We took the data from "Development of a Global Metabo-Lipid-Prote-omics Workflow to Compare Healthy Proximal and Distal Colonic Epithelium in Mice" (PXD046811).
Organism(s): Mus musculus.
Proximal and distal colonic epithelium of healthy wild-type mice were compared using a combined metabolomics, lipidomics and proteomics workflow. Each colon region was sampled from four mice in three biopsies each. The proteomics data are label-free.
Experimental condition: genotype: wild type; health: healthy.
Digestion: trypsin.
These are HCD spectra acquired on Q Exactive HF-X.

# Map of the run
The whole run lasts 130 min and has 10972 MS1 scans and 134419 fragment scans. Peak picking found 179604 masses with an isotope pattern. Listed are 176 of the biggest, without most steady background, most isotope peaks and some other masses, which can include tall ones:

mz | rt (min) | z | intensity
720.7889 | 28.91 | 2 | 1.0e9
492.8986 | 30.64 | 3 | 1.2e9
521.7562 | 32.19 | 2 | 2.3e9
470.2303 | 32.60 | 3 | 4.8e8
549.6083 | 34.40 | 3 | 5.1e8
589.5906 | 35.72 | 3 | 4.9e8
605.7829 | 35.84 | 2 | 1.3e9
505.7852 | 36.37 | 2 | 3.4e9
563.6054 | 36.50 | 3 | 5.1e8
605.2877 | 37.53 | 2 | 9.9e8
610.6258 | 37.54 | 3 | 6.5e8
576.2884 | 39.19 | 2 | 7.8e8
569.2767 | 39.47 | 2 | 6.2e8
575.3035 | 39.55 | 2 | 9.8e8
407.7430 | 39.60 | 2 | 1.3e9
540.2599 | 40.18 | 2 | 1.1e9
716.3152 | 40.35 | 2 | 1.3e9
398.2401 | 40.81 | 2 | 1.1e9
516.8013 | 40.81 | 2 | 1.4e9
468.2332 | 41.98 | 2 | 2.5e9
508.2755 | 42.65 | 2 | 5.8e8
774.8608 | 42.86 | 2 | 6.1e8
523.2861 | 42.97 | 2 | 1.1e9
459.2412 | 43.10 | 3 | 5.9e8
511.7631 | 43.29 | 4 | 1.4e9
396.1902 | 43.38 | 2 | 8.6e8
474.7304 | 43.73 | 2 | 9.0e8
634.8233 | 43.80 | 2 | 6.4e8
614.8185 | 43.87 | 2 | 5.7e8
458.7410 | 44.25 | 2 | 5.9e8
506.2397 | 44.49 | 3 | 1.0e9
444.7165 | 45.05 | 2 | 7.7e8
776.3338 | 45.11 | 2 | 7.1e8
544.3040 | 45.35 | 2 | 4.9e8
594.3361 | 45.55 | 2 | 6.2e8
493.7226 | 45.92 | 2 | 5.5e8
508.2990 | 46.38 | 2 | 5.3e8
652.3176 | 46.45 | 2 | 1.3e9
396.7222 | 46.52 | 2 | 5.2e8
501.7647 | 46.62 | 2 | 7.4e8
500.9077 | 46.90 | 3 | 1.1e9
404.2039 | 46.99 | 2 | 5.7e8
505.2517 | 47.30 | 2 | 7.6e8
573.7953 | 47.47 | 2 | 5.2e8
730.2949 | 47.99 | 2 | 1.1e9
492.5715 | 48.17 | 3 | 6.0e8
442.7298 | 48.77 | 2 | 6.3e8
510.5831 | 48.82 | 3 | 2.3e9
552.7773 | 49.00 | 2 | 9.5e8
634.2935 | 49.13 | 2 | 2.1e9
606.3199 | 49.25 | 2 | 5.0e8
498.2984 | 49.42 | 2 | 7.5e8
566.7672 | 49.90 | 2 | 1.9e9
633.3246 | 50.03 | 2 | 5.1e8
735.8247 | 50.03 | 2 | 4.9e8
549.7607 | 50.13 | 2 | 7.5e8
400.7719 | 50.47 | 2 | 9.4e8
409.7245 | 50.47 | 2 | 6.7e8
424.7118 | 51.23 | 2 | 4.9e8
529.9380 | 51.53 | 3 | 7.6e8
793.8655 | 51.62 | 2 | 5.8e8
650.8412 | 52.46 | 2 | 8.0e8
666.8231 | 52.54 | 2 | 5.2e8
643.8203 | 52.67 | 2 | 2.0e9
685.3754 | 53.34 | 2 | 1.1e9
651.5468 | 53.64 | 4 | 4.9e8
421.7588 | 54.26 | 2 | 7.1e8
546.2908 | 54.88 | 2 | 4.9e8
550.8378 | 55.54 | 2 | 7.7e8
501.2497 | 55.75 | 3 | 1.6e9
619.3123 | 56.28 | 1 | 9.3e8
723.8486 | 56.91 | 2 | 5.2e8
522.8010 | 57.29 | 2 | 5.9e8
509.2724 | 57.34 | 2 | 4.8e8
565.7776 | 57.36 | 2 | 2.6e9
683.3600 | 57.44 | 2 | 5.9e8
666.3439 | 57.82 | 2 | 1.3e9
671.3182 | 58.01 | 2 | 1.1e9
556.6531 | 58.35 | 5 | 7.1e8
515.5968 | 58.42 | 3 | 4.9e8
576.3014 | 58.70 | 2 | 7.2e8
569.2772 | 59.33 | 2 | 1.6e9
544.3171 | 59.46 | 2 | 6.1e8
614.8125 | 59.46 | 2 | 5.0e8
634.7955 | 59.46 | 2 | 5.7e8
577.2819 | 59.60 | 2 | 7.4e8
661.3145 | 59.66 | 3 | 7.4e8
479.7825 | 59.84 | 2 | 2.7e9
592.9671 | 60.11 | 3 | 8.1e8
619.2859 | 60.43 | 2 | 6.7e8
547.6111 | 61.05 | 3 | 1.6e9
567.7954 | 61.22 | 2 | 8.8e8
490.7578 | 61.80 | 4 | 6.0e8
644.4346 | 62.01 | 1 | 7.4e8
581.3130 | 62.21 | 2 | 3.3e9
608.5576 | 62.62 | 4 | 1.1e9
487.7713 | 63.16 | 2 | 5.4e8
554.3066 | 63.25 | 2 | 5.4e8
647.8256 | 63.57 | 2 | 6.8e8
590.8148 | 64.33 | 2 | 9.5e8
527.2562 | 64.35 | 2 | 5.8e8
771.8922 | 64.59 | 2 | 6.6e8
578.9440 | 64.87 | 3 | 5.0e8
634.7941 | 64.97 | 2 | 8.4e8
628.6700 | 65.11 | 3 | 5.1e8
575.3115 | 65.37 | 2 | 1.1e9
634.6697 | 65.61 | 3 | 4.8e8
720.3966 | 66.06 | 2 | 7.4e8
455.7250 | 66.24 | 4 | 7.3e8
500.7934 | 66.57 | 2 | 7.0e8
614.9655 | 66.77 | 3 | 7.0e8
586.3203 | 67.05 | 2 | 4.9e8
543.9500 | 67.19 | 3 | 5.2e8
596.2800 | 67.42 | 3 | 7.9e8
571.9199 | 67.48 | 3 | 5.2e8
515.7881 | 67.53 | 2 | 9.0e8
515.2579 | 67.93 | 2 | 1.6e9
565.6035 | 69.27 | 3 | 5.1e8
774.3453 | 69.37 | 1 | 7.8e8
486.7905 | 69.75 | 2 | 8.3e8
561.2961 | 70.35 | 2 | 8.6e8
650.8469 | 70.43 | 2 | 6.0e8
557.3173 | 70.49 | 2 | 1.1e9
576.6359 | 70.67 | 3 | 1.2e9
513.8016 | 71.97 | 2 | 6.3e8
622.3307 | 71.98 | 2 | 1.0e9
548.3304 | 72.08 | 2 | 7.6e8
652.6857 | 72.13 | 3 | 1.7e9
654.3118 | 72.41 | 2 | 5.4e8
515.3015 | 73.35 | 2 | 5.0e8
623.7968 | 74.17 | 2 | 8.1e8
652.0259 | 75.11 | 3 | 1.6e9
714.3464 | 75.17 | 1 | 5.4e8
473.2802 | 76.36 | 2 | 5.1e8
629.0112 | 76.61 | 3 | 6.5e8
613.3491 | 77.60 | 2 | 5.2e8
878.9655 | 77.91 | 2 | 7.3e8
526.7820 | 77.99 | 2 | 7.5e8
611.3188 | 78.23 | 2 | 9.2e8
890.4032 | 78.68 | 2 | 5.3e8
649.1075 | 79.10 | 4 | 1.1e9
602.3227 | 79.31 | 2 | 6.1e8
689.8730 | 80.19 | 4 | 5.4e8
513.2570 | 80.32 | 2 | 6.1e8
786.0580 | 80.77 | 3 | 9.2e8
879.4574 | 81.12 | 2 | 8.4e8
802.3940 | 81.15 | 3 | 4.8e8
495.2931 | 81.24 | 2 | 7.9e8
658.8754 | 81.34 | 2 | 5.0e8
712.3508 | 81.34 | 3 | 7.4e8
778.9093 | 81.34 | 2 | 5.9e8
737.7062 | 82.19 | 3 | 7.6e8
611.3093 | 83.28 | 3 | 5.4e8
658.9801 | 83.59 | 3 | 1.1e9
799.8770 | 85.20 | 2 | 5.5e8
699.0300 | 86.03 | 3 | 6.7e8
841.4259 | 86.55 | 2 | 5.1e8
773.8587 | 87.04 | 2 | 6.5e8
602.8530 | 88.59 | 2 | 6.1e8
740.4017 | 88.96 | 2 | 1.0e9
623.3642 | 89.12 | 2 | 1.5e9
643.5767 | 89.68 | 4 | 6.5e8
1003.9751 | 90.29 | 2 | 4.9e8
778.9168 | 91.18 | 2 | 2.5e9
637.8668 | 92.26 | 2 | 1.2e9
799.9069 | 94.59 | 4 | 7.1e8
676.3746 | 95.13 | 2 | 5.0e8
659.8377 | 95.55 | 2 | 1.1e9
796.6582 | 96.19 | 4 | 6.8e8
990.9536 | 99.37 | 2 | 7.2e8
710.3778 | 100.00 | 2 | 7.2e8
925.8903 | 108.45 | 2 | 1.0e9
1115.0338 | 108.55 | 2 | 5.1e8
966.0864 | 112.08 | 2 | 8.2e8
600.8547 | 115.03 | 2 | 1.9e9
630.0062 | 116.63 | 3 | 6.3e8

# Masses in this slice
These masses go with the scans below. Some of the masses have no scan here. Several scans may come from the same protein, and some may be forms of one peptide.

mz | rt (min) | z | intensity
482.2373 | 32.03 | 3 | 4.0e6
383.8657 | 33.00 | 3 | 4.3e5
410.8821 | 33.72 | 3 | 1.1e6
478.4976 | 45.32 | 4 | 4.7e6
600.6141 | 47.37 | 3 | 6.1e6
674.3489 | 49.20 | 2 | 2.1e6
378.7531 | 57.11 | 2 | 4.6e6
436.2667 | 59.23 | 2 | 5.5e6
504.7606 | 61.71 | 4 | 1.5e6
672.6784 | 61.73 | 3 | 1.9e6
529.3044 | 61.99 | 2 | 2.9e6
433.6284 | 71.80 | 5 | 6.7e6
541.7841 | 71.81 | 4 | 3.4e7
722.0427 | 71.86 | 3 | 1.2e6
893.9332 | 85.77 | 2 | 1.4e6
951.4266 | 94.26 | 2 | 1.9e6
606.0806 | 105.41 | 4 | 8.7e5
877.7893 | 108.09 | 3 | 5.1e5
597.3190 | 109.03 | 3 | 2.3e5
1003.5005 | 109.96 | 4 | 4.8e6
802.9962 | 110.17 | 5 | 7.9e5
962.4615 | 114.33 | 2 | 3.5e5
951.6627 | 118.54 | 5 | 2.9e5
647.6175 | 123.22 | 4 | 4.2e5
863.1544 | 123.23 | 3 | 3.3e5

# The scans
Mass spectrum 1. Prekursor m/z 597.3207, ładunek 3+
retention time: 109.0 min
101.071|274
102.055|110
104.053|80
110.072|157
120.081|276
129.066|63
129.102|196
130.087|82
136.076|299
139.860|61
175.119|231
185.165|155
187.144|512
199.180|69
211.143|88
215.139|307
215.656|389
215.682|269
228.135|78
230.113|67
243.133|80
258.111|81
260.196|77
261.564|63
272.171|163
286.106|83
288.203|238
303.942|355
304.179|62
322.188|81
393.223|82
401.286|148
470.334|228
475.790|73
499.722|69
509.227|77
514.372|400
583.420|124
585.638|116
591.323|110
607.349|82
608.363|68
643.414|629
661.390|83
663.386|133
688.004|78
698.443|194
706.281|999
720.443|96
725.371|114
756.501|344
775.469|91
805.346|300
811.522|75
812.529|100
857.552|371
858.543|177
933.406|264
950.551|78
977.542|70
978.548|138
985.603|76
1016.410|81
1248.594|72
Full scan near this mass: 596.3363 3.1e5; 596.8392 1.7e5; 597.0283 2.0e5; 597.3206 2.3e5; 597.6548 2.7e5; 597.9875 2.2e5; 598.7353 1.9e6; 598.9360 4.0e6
Rank 1: DRFDGDVQTLELLLR
Confidence: 0.99
Source protein: Uncharacterized aarF domain-containing protein kinase 5 (Adck5, Q80V03)
What each peak is:
mz,ion
101.071,Imm-Q
102.055,Imm-E
120.081,Imm-F
175.119,y_1+
288.203,y_2+
401.286,y_3+
514.372,y_4+
591.323,p-H2O+++
643.414,y_5+
706.281,b_6+
756.501,y_6+
805.346,b_7+
857.552,y_7+
933.406,b_8+
985.603,y_8+

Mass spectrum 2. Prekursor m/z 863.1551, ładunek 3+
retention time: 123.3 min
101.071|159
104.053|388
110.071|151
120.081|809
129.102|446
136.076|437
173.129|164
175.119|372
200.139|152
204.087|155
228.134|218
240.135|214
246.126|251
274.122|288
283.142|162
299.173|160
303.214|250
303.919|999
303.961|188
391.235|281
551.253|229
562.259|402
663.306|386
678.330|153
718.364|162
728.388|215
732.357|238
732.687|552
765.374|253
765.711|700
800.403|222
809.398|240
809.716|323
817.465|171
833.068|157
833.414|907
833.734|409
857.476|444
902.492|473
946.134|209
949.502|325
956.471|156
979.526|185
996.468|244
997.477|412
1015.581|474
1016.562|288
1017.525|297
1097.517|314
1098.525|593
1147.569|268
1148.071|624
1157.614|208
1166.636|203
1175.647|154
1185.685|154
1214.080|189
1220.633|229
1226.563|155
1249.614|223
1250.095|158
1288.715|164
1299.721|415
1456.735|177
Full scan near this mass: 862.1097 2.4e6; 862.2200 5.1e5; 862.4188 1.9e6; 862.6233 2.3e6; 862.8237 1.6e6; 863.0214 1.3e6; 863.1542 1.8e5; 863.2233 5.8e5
Rank 1: KQFINSVSIGTINGLLDELLEKR
Confidence: 0.90
Source protein: Caspase-1 (Casp1, P29452)
What each peak is:
mz,ion
101.071,Imm-Q
120.081,Imm-F
175.119,y_1+
240.135,b_2-NH3+
303.214,y_2+
817.465,b_7+
857.476,p-NH3+++
902.492,y_7+
1015.581,y_8+
1157.614,b_11-H2O+
1175.647,b_11+
1185.685,y_10+
1288.715,b_12+
1299.721,y_11+

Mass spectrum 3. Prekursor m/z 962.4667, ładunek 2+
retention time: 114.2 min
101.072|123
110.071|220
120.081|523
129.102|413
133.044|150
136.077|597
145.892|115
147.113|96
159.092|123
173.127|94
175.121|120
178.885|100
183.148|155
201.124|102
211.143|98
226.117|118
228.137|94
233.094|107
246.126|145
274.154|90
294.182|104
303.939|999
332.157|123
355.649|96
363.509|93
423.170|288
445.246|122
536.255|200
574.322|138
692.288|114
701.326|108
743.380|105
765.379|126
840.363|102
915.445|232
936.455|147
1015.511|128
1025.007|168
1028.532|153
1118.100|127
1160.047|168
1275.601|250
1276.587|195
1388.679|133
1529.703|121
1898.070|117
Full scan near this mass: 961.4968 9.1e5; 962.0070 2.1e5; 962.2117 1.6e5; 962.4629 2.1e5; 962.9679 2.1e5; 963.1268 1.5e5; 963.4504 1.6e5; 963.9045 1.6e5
Rank 1: VYC(cam)IISC(cam)IGC(cam)FGLFSK
Confidence: 0.90
Source protein: DENN domain-containing protein 2D (Dennd2d, Q91VV4)
What each peak is:
mz,ion
120.081,Imm-F
129.102,y_1-H2O+
133.044,Imm-C(cam)
136.077,Imm-Y
147.113,y_1+
423.170,b_3+
536.255,b_4+
915.445,y_8+
1028.532,y_9+
1275.601,y_11+
1388.679,y_12+

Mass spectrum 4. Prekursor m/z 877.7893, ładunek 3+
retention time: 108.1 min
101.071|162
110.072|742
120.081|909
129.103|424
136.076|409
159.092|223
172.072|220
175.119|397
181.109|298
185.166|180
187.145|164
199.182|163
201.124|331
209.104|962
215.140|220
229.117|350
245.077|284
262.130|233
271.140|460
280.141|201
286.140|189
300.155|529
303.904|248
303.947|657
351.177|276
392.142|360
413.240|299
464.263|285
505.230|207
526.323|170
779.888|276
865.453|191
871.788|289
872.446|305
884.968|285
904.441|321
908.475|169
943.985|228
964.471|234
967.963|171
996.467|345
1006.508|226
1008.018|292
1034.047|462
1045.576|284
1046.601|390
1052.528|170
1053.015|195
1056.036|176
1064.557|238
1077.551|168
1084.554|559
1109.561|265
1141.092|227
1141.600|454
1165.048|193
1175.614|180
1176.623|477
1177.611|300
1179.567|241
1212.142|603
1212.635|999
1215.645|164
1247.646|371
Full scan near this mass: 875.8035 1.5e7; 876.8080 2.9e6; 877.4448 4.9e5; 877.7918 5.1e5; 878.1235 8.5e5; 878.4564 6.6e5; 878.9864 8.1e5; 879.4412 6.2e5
Rank 1: HAAALGVQDYMLFSEVLMQRPVR
Confidence: 0.99
Source protein: Uncharacterized aarF domain-containing protein kinase 5 (Adck5, Q80V03)
What each peak is:
mz,ion
101.071,Imm-Q
110.072,Imm-H
120.081,Imm-F
136.076,Imm-Y
175.119,y_1+
181.109,a_2+
209.104,b_2+
262.130,b_3-H2O+
280.141,b_3+
351.177,b_4+
464.263,b_5+
871.788,p-H2O+++
884.968,y_14++
1006.508,y_16++
1053.015,b_19++
1056.036,y_17++
1084.554,y_18++
1141.092,y_19++
1141.600,y_19++ M+1
1176.623,y_20++
1212.142,y_21++
1212.635,y_21++ M+1
1247.646,y_22++

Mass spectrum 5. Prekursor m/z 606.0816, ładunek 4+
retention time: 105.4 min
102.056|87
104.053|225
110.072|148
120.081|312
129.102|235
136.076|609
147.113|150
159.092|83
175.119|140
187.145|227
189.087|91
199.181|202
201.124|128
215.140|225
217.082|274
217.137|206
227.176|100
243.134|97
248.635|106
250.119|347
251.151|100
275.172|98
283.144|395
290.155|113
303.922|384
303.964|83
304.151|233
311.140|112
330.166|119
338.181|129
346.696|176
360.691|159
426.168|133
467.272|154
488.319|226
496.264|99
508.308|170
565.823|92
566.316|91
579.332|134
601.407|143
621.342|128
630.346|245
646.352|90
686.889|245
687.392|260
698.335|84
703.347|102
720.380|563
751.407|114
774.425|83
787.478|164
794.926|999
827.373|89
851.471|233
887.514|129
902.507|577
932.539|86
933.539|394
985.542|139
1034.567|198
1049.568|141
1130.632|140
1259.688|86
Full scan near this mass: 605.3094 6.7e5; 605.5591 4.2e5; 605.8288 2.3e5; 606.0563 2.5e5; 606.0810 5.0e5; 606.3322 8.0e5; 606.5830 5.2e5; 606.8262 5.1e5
Rank 1: LHNNQLISELEGSVIKLEEQK
Confidence: 0.99
Source protein: Cytospin-B (Specc1, Q5SXY1)
What each peak is:
mz,ion
102.056,Imm-E
110.072,Imm-H
129.102,y_1-H2O+
147.113,y_1+
251.151,b_2+
275.172,y_2+
304.151,b_5++
330.166,internal ISE
360.691,b_6++
565.823,y_10++
621.342,y_11-H2O++
630.346,y_11++
686.889,y_12++
687.392,y_12++ M+1
703.347,b_6-NH3+
720.380,b_6+
751.407,y_13++
794.926,y_14++
851.471,y_15++
887.514,y_7+
1130.632,y_10+
1259.688,y_11+

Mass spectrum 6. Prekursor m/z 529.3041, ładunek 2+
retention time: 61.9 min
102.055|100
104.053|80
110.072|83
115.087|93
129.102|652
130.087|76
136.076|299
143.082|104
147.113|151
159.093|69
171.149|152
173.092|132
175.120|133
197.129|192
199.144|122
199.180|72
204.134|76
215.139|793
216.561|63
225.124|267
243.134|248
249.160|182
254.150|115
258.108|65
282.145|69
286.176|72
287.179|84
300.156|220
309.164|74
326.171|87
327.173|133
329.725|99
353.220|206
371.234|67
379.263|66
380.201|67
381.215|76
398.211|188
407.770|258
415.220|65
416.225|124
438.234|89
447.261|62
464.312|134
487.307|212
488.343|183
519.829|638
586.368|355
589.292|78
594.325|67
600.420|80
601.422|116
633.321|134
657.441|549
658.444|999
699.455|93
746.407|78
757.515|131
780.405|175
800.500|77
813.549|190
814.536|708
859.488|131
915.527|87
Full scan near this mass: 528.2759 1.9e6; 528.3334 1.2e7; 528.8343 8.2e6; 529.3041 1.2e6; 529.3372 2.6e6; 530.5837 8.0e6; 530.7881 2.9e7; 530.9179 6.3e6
Rank 1: AADTLVAGAIR
Confidence: 0.90
Source protein: a variant or close relative of Uncharacterized aarF domain-containing protein kinase 5 (Adck5, Q80V03)
What each peak is:
mz,ion
115.087,a_2+
143.082,b_2+
175.120,y_1+
258.108,b_3+
487.307,y_5+
586.368,y_6+
699.455,y_7+
800.500,y_8+
915.527,y_9+
Probably mixed in: VVLIGESGVGK/2 at m/z 529.32, with y_1+ 147.113, b_2+ 199.144, y_2+ 204.134, y_5+ 447.261, y_7+ 633.321, y_8+ 746.407, y_9+ 859.488

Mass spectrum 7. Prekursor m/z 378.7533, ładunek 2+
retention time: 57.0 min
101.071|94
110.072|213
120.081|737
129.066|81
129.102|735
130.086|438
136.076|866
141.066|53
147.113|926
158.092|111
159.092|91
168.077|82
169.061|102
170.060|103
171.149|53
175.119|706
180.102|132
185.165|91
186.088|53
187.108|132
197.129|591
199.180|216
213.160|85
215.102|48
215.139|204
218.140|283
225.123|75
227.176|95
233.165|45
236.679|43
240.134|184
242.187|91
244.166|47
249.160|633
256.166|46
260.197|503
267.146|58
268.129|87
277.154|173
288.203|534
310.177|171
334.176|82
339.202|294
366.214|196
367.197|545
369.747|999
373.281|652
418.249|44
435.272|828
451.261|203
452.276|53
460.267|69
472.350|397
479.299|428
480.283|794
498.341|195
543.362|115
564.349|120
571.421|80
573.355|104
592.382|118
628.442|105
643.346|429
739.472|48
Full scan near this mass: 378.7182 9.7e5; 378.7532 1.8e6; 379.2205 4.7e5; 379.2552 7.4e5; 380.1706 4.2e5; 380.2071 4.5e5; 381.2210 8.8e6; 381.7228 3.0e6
Rank 1: QGVVLLK
Confidence: 0.99
Source protein: Caspase-1 (Casp1, P29452)
What each peak is:
mz,ion
101.071,a_1+
129.102,y_1-H2O+
130.086,y_1-NH3+
147.113,y_1+
158.092,a_2+
168.077,b_2-H2O+
169.061,b_2-NH3+
185.165,internal VL-CO
186.088,b_2+
199.180,internal LL-CO
213.160,internal VL
227.176,internal LL
236.679,y_4++
242.187,y_2-H2O+
256.166,internal GVV
260.197,y_2+
267.146,b_3-H2O+
268.129,b_3-NH3+
366.214,b_4-H2O+
367.197,b_4-NH3+
369.747,p-H2O++
373.281,y_3+
472.350,y_4+
479.299,b_5-H2O+
480.283,b_5-NH3+
571.421,y_5+
592.382,b_6-H2O+
628.442,y_6+

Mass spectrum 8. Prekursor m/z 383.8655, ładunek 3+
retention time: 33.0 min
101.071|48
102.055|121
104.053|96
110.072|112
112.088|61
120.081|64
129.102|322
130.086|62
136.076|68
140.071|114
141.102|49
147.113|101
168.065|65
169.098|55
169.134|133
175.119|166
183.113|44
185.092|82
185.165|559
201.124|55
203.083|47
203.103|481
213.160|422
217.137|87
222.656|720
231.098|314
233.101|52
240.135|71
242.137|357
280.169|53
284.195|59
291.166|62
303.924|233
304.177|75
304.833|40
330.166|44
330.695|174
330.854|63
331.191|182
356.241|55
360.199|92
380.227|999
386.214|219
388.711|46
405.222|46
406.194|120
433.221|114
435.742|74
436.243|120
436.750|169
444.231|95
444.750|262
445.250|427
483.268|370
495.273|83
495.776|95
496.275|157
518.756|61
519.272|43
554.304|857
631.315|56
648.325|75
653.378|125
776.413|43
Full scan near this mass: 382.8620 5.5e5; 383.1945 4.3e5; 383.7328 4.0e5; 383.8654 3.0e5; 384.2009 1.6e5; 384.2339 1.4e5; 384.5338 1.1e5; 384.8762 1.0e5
Rank 1: LMEKEIN(deam)GSK
Confidence: 0.90
Source protein: Atlastin-3 (Atl3, Q91YH5)
What each peak is:
mz,ion
102.055,Imm-E
104.053,Imm-M
129.102,y_1-H2O+
130.086,y_1-NH3+
147.113,y_1+
217.137,a_2+
291.166,y_3+
388.711,y_7++
406.194,y_4+
444.231,y_8-H2O++
518.756,y_9++
519.272,y_5+
631.315,b_5+
648.325,y_6+
776.413,y_7+

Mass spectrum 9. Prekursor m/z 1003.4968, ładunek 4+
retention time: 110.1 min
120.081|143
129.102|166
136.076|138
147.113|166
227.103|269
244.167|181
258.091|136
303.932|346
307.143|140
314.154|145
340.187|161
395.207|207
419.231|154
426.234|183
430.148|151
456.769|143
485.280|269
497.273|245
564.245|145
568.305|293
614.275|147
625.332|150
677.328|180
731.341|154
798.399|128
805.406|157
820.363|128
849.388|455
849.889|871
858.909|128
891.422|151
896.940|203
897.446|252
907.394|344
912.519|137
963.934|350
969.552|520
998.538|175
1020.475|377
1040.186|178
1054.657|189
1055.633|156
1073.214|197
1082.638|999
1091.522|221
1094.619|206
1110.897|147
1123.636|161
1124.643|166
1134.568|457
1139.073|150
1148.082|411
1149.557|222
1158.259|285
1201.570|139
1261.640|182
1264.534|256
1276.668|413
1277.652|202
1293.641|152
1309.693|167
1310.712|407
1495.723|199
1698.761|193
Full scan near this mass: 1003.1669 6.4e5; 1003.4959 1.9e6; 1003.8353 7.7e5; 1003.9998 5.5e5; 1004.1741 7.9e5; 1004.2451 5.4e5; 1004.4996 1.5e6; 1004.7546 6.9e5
Rank 1: FDLHTSSHLDTLLEKEDLSLPELLDEEDVLQEC(cam)K
Confidence: 0.90
Source protein: Serine/threonine-protein phosphatase 6 regulatory subunit 1 (Ppp6r1, Q7TSI3)
What each peak is:
mz,ion
120.081,Imm-F
129.102,y_1-H2O+
147.113,y_1+
307.143,y_2+
340.187,internal LPE
564.245,y_4+
677.328,y_5+
805.406,b_14++
849.889,y_14-H2O++
858.909,y_14++
891.422,y_7+
907.394,b_8-H2O+
1020.475,y_8+
1091.522,b_19++
1139.073,b_20-H2O++
1148.082,b_20++
1201.570,y_20++
1264.534,y_10+

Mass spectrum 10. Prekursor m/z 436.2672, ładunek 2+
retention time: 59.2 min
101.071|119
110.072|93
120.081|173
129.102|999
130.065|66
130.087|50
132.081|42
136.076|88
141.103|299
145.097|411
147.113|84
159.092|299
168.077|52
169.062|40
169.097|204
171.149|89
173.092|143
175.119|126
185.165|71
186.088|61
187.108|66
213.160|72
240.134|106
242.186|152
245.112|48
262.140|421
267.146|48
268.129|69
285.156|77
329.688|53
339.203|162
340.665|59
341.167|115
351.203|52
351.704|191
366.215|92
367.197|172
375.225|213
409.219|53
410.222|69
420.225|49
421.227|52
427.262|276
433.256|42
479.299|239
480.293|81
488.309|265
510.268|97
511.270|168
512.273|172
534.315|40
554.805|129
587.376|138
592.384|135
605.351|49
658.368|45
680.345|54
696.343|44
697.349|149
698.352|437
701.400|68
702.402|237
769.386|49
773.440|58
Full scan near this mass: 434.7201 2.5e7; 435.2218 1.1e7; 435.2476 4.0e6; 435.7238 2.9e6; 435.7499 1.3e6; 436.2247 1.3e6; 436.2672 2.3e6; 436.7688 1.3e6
Against scan 7, this peptide measures about 115.03 Da heavier. Recurring here: that scan's b_2+. Shifted by that mass: that scan's y_1+ to 262.140 (y_2+ here), y_2+ to 375.225 (y_3+ here), y_3+ to 488.309 (y_4+ here), y_4+ to 587.376 (y_5+ here).
Rank 1: QGVVLLKD
Confidence: 0.99
Source protein: Caspase-1 (Casp1, P29452)
What each peak is:
mz,ion
101.071,a_1+
168.077,b_2-H2O+
169.062,b_2-NH3+
186.088,b_2+
245.112,y_2-NH3+
262.140,y_2+
267.146,b_3-H2O+
268.129,b_3-NH3+
285.156,b_3+
366.215,b_4-H2O+
367.197,b_4-NH3+
375.225,y_3+
427.262,p-H2O++
479.299,b_5-H2O+
488.309,y_4+
587.376,y_5+
592.384,b_6-H2O+

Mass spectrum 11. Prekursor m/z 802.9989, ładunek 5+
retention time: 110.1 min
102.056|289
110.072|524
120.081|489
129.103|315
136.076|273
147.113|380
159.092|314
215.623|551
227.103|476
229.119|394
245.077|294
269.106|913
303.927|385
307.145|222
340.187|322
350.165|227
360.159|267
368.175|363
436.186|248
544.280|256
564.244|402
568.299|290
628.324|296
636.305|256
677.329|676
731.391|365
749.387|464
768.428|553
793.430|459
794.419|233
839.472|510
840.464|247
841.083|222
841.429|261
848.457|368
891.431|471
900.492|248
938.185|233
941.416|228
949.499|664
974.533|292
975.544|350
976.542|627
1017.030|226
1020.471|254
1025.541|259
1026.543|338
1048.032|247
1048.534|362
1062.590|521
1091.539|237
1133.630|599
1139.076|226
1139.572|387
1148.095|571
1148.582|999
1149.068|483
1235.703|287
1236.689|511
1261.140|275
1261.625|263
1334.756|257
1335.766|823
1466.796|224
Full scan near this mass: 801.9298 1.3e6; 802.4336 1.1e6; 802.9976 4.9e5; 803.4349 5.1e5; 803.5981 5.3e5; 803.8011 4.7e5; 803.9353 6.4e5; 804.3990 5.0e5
Same neutral mass as scan 9, at another charge and at about the same time. Shared peaks include scan 9's b_19++, b_20++, y_1+, y_2+, y_4+, y_5+, y_7+ and y_8+.
Rank 1: FDLHTSSHLDTLLEKEDLSLPELLDEEDVLQEC(cam)K
Confidence: 0.90
Source protein: Serine/threonine-protein phosphatase 6 regulatory subunit 1 (Ppp6r1, Q7TSI3)
What each peak is:
mz,ion
102.056,Imm-E
110.072,Imm-H
120.081,Imm-F
129.103,y_1-H2O+
147.113,y_1+
307.145,y_2+
340.187,internal LPE
436.186,y_3+
564.244,y_4+
568.299,internal PELLD
677.329,y_5+
841.083,b_22+++
891.431,y_7+
1020.471,y_8+
1048.032,b_18++
1048.534,b_18++ M+1
1091.539,b_19++
1139.076,b_20-H2O++
1139.572,b_20-NH3++
1148.095,b_20++
1261.140,b_22++
Probably mixed in: EVMLALTVLETC(cam)VK/2 at m/z 803.44, with b_2+ 229.119, b_3+ 360.159, b_5+ 544.280, y_5+ 636.305, y_6+ 749.387, y_7+ 848.457, y_8+ 949.499, y_9+ 1062.590, y_10+ 1133.630

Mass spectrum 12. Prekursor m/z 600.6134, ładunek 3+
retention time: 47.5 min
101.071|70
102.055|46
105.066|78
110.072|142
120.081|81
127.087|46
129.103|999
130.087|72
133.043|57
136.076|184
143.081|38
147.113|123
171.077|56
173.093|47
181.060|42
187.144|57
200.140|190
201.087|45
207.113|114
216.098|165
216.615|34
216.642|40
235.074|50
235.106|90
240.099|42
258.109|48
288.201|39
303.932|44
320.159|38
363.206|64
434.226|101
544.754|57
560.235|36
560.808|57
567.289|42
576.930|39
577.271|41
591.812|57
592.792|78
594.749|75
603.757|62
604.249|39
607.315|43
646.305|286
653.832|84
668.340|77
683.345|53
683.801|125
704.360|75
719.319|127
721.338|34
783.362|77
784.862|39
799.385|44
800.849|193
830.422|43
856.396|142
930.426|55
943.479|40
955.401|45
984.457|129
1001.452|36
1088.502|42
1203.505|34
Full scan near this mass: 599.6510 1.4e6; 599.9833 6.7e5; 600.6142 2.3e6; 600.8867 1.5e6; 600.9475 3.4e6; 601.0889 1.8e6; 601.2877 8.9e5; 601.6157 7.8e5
Rank 1: AKYAYDSAFHPDTGEK
Confidence: 0.99
Source protein: Sideroflexin-1 (Sfxn1, Q99JR1)
What each peak is:
mz,ion
102.055,Imm-E
110.072,Imm-H
120.081,Imm-F
129.103,y_1-H2O+
130.087,y_1-NH3+
136.076,Imm-Y
147.113,y_1+
200.140,b_2+
207.113,internal YA-CO
235.106,internal YA
363.206,b_3+
434.226,y_4+
544.754,y_10++
576.930,y_15+++
646.305,y_6+
683.801,b_12++
719.319,y_13++
783.362,y_7+
800.849,y_14++
930.426,y_8+
1088.502,y_10+

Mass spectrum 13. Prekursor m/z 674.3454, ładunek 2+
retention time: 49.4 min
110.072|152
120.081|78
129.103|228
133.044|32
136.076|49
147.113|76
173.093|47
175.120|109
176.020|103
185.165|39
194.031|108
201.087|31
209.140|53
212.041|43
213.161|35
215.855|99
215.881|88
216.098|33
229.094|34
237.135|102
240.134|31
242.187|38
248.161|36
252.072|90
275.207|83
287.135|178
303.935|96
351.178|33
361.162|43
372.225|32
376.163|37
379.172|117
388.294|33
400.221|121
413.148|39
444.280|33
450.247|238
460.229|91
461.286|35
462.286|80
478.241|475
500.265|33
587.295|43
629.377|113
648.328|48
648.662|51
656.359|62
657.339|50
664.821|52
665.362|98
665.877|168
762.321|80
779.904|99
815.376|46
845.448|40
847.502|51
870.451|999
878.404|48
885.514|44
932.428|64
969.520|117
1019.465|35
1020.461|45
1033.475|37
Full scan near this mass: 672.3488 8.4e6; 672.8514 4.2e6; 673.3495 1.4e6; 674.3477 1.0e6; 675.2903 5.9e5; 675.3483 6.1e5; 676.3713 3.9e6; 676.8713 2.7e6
Rank 1: GPSHVPSVSPPMR
Confidence: 0.90
Source protein: Basement membrane-specific heparan sulfate proteoglycan core protein (Hspg2, E9PZ16)
What each peak is:
mz,ion
110.072,Imm-H
175.120,y_1+
351.178,a_4+
361.162,b_4-H2O+
379.172,b_4+
450.247,a_5+
460.229,b_5-H2O+
478.241,b_5+
500.265,y_4+
587.295,y_5+
870.451,y_8+
969.520,y_9+

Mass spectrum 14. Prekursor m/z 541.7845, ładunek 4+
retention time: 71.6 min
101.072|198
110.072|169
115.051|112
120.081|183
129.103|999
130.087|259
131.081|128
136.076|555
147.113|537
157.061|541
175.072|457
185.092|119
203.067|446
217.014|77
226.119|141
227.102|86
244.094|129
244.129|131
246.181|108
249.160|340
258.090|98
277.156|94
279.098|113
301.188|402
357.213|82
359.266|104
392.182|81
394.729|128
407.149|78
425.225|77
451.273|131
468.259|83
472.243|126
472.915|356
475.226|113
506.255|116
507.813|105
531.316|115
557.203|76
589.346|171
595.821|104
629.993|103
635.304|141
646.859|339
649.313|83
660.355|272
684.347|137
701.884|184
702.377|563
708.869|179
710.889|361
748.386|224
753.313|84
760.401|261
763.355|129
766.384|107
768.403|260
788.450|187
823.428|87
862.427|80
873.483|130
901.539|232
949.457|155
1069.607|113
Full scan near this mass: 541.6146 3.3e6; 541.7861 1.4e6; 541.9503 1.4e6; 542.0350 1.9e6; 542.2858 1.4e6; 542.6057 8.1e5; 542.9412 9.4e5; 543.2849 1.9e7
Rank 1: LYDKIDPEKLSVNSHFMK
Confidence: 0.99
Source protein: Acyl carrier protein, mitochondrial (Ndufab1, Q9CR21)
What each peak is:
mz,ion
110.072,Imm-H
120.081,Imm-F
129.103,y_1-H2O+
130.087,y_1-NH3+
136.076,Imm-Y
147.113,y_1+
249.160,a_2+
277.156,b_2+
357.213,internal DKI
392.182,b_3+
425.225,y_3+
472.243,internal DKID
472.915,y_12+++
595.821,y_10++
629.993,y_16+++
649.313,y_5+
684.347,y_17+++
708.869,y_12++
748.386,b_6+
763.355,y_6+
766.384,y_13++
862.427,y_7+
949.457,y_8+

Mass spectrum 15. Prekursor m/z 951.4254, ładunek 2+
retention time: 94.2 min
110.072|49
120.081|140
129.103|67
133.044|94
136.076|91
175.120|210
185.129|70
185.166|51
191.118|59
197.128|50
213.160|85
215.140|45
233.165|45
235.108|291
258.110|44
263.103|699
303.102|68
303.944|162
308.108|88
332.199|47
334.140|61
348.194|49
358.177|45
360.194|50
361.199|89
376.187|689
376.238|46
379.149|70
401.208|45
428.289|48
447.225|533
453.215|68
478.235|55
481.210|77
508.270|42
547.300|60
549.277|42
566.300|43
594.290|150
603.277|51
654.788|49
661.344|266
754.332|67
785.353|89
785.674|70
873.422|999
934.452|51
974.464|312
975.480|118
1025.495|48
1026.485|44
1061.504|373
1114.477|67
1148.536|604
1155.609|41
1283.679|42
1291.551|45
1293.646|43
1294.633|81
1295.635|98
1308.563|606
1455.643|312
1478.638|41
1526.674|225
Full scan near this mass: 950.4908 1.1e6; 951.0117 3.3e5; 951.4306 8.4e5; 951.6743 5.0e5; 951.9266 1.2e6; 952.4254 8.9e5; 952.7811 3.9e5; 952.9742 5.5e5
Rank 1: DFIAFC(cam)SSTPDNVSWR
Confidence: 0.99
Source protein: Caspase-1 (Casp1, P29452)
What each peak is:
mz,ion
120.081,Imm-F
133.044,Imm-C(cam)
175.120,y_1+
185.129,internal IA
235.108,a_2+
263.103,b_2+
308.108,internal FC(cam)
332.199,internal FIA
348.194,a_3+
358.177,b_3-H2O+
361.199,y_2+
376.187,b_3+
447.225,b_4+
547.300,y_4+
566.300,a_5+
594.290,b_5+
654.788,y_11++
661.344,y_5+
754.332,b_6+
873.422,y_7+
974.464,y_8+
1061.504,y_9+
1148.536,y_10+
1291.551,y_11-NH3+
1308.563,y_11+
1455.643,y_12+
1526.674,y_13+

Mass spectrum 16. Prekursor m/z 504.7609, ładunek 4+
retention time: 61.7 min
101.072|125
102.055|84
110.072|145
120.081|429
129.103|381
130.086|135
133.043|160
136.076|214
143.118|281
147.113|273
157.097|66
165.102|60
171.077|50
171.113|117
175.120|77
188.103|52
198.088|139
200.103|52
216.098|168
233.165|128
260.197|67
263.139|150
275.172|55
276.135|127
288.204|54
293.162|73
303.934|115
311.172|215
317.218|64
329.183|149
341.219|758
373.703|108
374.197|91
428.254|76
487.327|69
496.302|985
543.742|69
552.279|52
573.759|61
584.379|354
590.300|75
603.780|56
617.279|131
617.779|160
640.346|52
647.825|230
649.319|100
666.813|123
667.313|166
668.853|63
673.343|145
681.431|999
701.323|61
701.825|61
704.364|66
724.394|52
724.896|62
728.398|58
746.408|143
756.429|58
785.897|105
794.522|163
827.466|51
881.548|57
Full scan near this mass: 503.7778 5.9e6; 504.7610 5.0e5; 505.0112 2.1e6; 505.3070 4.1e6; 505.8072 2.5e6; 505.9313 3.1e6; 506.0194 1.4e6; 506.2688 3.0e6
Rank 1: AVFQYIDENQDRYVKK
Confidence: 0.90
Source protein: Cytosolic non-specific dipeptidase (Cndp2, Q9D1A2)
What each peak is:
mz,ion
101.072,Imm-Q
102.055,Imm-E
120.081,Imm-F
129.103,y_1-H2O+
130.086,y_1-NH3+
136.076,Imm-Y
143.118,a_2+
147.113,y_1+
171.113,b_2+
647.825,y_10++
704.364,y_11++
785.897,y_12++
Probably mixed in: QSLPPGLAVK/2 at m/z 505.31, with b_2+ 216.098, y_3+ 317.218, b_3+ 329.183, y_5+ 487.327, y_6+ 584.379, y_7+ 681.431, y_9+ 881.548

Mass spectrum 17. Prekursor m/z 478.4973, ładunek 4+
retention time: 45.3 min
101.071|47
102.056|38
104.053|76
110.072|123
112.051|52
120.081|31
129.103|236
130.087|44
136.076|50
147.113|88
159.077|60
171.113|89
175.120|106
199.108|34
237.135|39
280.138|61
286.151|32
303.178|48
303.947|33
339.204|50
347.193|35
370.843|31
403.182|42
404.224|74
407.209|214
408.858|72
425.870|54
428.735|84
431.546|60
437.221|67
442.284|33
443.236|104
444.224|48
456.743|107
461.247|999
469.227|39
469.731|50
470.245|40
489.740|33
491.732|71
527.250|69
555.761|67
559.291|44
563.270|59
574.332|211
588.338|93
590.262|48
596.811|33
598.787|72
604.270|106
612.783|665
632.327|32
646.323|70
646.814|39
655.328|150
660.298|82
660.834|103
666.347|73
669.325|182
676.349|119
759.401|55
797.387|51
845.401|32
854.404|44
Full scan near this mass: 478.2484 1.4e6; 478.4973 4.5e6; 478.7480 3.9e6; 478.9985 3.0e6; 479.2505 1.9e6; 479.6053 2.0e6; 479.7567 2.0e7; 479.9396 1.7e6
Rank 1: KMEGHYVHAGNILGTQR
Confidence: 0.99
Source protein: Large ribosomal subunit protein bL27m (Mrpl27, Q99N92)
What each peak is:
mz,ion
101.071,Imm-Q
102.056,Imm-E
104.053,Imm-M
110.072,Imm-H
136.076,Imm-Y
159.077,internal GT
171.113,internal LG
175.120,y_1+
237.135,internal VH
286.151,y_2-NH3+
303.178,y_2+
370.843,b_10+++
404.224,y_3+
408.858,b_11+++
443.236,y_4-H2O+
444.224,y_4-NH3+
461.247,y_4+
491.732,b_8++
527.250,b_9++
555.761,b_10++
574.332,y_5+
604.270,b_11-NH3++
612.783,b_11++
669.325,b_12++
845.401,b_7+

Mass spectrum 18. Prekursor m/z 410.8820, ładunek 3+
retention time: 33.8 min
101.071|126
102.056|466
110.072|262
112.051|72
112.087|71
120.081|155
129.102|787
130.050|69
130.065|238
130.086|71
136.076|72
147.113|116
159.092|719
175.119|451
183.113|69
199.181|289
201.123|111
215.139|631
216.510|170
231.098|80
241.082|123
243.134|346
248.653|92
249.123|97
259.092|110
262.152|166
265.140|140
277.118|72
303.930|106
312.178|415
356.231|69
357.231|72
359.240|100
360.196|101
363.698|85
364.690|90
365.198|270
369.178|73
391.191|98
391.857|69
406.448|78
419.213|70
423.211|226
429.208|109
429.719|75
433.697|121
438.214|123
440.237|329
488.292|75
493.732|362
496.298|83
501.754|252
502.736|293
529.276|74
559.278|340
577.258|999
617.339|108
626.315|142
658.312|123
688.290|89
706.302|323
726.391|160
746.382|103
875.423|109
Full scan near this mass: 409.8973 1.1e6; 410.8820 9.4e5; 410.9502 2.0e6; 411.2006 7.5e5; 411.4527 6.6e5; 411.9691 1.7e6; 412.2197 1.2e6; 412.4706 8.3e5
Rank 1: LLEEEEKNAR
Confidence: 0.99
Source protein: Cytospin-B (Specc1, Q5SXY1)
What each peak is:
mz,ion
102.056,Imm-E
112.087,Imm-R-NH3
175.119,y_1+
199.181,a_2+
360.196,y_3+
364.690,y_6-H2O++
429.208,y_7-H2O++
438.214,y_7++
488.292,y_4+
493.732,y_8-H2O++
502.736,y_8++
559.278,y_9++
617.339,y_5+
746.382,y_6+
875.423,y_7+
Probably mixed in: RKEDEVEEWQHR/4 at m/z 410.95, with y_2+ 312.178, y_3+ 440.237, b_4+ 529.276, y_4+ 626.315, b_5+ 658.312

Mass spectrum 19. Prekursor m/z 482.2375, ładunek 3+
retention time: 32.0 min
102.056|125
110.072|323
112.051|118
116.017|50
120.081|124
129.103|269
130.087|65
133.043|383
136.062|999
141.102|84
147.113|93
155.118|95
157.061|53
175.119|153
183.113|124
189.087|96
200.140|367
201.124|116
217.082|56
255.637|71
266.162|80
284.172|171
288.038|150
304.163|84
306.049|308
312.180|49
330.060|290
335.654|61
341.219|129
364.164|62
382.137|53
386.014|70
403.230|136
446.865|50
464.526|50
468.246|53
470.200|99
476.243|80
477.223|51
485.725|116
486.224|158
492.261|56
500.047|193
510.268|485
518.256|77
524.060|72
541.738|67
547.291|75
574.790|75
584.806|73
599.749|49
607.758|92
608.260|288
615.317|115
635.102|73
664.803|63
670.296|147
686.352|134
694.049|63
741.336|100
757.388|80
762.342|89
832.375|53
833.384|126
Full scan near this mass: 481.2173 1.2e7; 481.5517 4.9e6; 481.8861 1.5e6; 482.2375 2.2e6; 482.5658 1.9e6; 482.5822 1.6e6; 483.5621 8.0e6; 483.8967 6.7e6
Rank 1: EVKEFAAC(cam)PEHK
Confidence: 0.90
Source protein: Caspase-1 (Casp1, P29452)
What each peak is:
mz,ion
102.056,a_1+
110.072,Imm-H
120.081,Imm-F
129.103,y_1-H2O+
130.087,y_1-NH3+
133.043,Imm-C(cam)
147.113,y_1+
201.124,a_2+
255.637,y_4++
266.162,y_2-H2O+
284.172,y_2+
335.654,y_5++
364.164,internal PEH
468.246,b_4-H2O+
492.261,y_4-H2O+
510.268,y_4+
615.317,b_5-H2O+
670.296,y_5+
686.352,b_6-H2O+
741.336,y_6+
757.388,b_7-H2O+

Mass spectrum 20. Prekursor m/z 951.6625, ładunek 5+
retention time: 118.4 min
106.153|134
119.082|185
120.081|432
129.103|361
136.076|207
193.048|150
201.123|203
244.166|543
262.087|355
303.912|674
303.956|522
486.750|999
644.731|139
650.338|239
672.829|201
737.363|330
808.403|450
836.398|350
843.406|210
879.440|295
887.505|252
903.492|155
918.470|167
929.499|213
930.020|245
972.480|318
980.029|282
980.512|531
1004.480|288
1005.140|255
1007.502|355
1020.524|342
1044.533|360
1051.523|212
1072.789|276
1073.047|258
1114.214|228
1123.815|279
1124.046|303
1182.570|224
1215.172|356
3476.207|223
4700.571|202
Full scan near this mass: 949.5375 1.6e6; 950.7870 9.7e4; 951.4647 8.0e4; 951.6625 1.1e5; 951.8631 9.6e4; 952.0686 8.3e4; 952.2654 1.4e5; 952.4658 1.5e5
Rank 1: unassigned

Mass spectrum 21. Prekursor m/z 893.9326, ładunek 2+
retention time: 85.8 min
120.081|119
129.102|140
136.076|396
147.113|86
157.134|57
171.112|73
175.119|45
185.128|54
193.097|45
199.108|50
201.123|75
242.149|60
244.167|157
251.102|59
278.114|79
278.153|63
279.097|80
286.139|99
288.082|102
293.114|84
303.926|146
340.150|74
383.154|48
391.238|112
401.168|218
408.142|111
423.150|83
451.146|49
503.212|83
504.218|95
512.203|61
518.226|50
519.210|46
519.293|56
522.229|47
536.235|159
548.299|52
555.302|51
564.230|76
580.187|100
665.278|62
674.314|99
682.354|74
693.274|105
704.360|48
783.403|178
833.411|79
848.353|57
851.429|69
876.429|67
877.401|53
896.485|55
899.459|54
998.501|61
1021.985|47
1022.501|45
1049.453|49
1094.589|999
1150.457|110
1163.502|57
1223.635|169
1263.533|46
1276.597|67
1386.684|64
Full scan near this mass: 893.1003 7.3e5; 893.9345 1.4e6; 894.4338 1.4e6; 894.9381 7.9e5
Rank 1: LGDDYEPTITYQFPK
Confidence: 0.99
Source protein: DENN domain-containing protein 2D (Dennd2d, Q91VV4)
What each peak is:
mz,ion
120.081,Imm-F
129.102,y_1-H2O+
136.076,Imm-Y
147.113,y_1+
171.112,b_2+
199.108,internal PT
244.167,y_2+
251.102,internal DY-CO
279.097,internal DY
286.139,b_3+
288.082,internal GDD
293.114,internal YE
383.154,b_4-H2O+
391.238,y_3+
401.168,b_4+
408.142,internal DYE
451.146,internal GDDY
519.293,y_4+
536.235,a_5+
564.230,b_5+
665.278,a_6+
682.354,y_5+
693.274,b_6+
704.360,internal PTITYQ
783.403,y_6+
896.485,y_7+
1094.589,y_9+
1223.635,y_10+
1386.684,y_11+

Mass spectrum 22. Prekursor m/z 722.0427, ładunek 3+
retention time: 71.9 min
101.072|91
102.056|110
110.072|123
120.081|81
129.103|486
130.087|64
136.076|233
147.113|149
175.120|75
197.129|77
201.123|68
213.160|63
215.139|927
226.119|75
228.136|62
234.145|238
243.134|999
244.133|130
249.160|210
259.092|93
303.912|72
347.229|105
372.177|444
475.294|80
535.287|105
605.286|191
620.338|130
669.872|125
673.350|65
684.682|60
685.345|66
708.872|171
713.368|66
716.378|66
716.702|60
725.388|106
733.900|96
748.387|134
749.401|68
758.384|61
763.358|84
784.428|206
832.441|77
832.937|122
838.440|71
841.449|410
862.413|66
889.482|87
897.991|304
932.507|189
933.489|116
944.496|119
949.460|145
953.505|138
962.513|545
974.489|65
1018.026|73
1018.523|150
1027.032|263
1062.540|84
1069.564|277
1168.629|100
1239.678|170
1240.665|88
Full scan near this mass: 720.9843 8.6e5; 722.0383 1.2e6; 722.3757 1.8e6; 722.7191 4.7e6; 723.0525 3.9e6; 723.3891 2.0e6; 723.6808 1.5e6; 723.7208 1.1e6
The same neutral mass as scan 14, in a different charge state and at about the same time. Shared peaks include scan 14's b_6+, y_1+, y_6+, y_8+ and y_12++.
Rank 1: LYDKIDPEKLSVNSHFMK
Confidence: 0.90
Source protein: Acyl carrier protein, mitochondrial (Ndufab1, Q9CR21)
What each peak is:
mz,ion
102.056,Imm-E
110.072,Imm-H
120.081,Imm-F
129.103,y_1-H2O+
130.087,y_1-NH3+
136.076,Imm-Y
147.113,y_1+
249.160,a_2+
708.872,y_12++
716.378,p-NH3+++
748.387,b_6+
749.401,b_13-H2O++
763.358,y_6+
944.496,y_16++
949.460,y_8+
974.489,b_8+
1062.540,y_9+
Probably mixed in: IEELNTQVAVHSEQIQISK/3 at m/z 722.72, with y_2+ 234.145, b_2+ 243.134, y_3+ 347.229, b_3+ 372.177, y_8+ 932.507, y_9+ 1069.564, y_10+ 1168.629, y_11+ 1239.678

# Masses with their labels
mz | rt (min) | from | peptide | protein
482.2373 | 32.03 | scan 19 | EVKEFAAC(cam)PEHK | Casp1
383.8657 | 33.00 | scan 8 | LMEKEIN(deam)GSK | Atl3
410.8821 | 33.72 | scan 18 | LLEEEEKNAR | Specc1
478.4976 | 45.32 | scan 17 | KMEGHYVHAGNILGTQR | Mrpl27
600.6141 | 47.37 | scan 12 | AKYAYDSAFHPDTGEK | Sfxn1
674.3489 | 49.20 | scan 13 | GPSHVPSVSPPMR | Hspg2
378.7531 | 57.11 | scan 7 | QGVVLLK | Casp1
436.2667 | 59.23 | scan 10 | QGVVLLKD | Casp1
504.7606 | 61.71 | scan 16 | AVFQYIDENQDRYVKK | Cndp2
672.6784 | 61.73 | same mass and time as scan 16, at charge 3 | AVFQYIDENQDRYVKK | Cndp2
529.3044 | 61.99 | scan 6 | AADTLVAGAIR | a variant or close relative of Adck5
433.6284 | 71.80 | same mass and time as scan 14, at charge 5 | LYDKIDPEKLSVNSHFMK | Ndufab1
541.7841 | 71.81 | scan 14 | LYDKIDPEKLSVNSHFMK | Ndufab1
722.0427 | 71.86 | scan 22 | LYDKIDPEKLSVNSHFMK | Ndufab1
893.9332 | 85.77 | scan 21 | LGDDYEPTITYQFPK | Dennd2d
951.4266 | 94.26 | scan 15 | DFIAFC(cam)SSTPDNVSWR | Casp1
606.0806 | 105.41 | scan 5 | LHNNQLISELEGSVIKLEEQK | Specc1
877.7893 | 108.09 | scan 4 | HAAALGVQDYMLFSEVLMQRPVR | Adck5
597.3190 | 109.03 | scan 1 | DRFDGDVQTLELLLR | Adck5
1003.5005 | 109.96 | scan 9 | FDLHTSSHLDTLLEKEDLSLPELLDEEDVLQEC(cam)K | Ppp6r1
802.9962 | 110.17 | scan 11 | FDLHTSSHLDTLLEKEDLSLPELLDEEDVLQEC(cam)K | Ppp6r1
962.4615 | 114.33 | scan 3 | VYC(cam)IISC(cam)IGC(cam)FGLFSK | Dennd2d
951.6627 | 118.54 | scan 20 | no label | -
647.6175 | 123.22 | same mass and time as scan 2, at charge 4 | KQFINSVSIGTINGLLDELLEKR | Casp1
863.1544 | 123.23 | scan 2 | KQFINSVSIGTINGLLDELLEKR | Casp1

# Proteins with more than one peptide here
- Scans 1, 4 and 6: 3 peptides of Uncharacterized aarF domain-containing protein kinase 5 (Adck5, Q80V03) or of its close relatives.
- Scans 2, 7, 10, 15 and 19: 5 peptides of Caspase-1 (Casp1, P29452). These scans cover residues 11-33, 213-224, 289-296 and 324-339 of its 402 residues.
- Scans 3 and 21: 2 peptides of DENN domain-containing protein 2D (Dennd2d, Q91VV4). These scans cover residues 67-81 and 153-168 of its 469 residues.
- Scans 5 and 18: 2 peptides of Cytospin-B (Specc1, Q5SXY1). These scans cover residues 680-700 and 753-762 of its 1067 residues.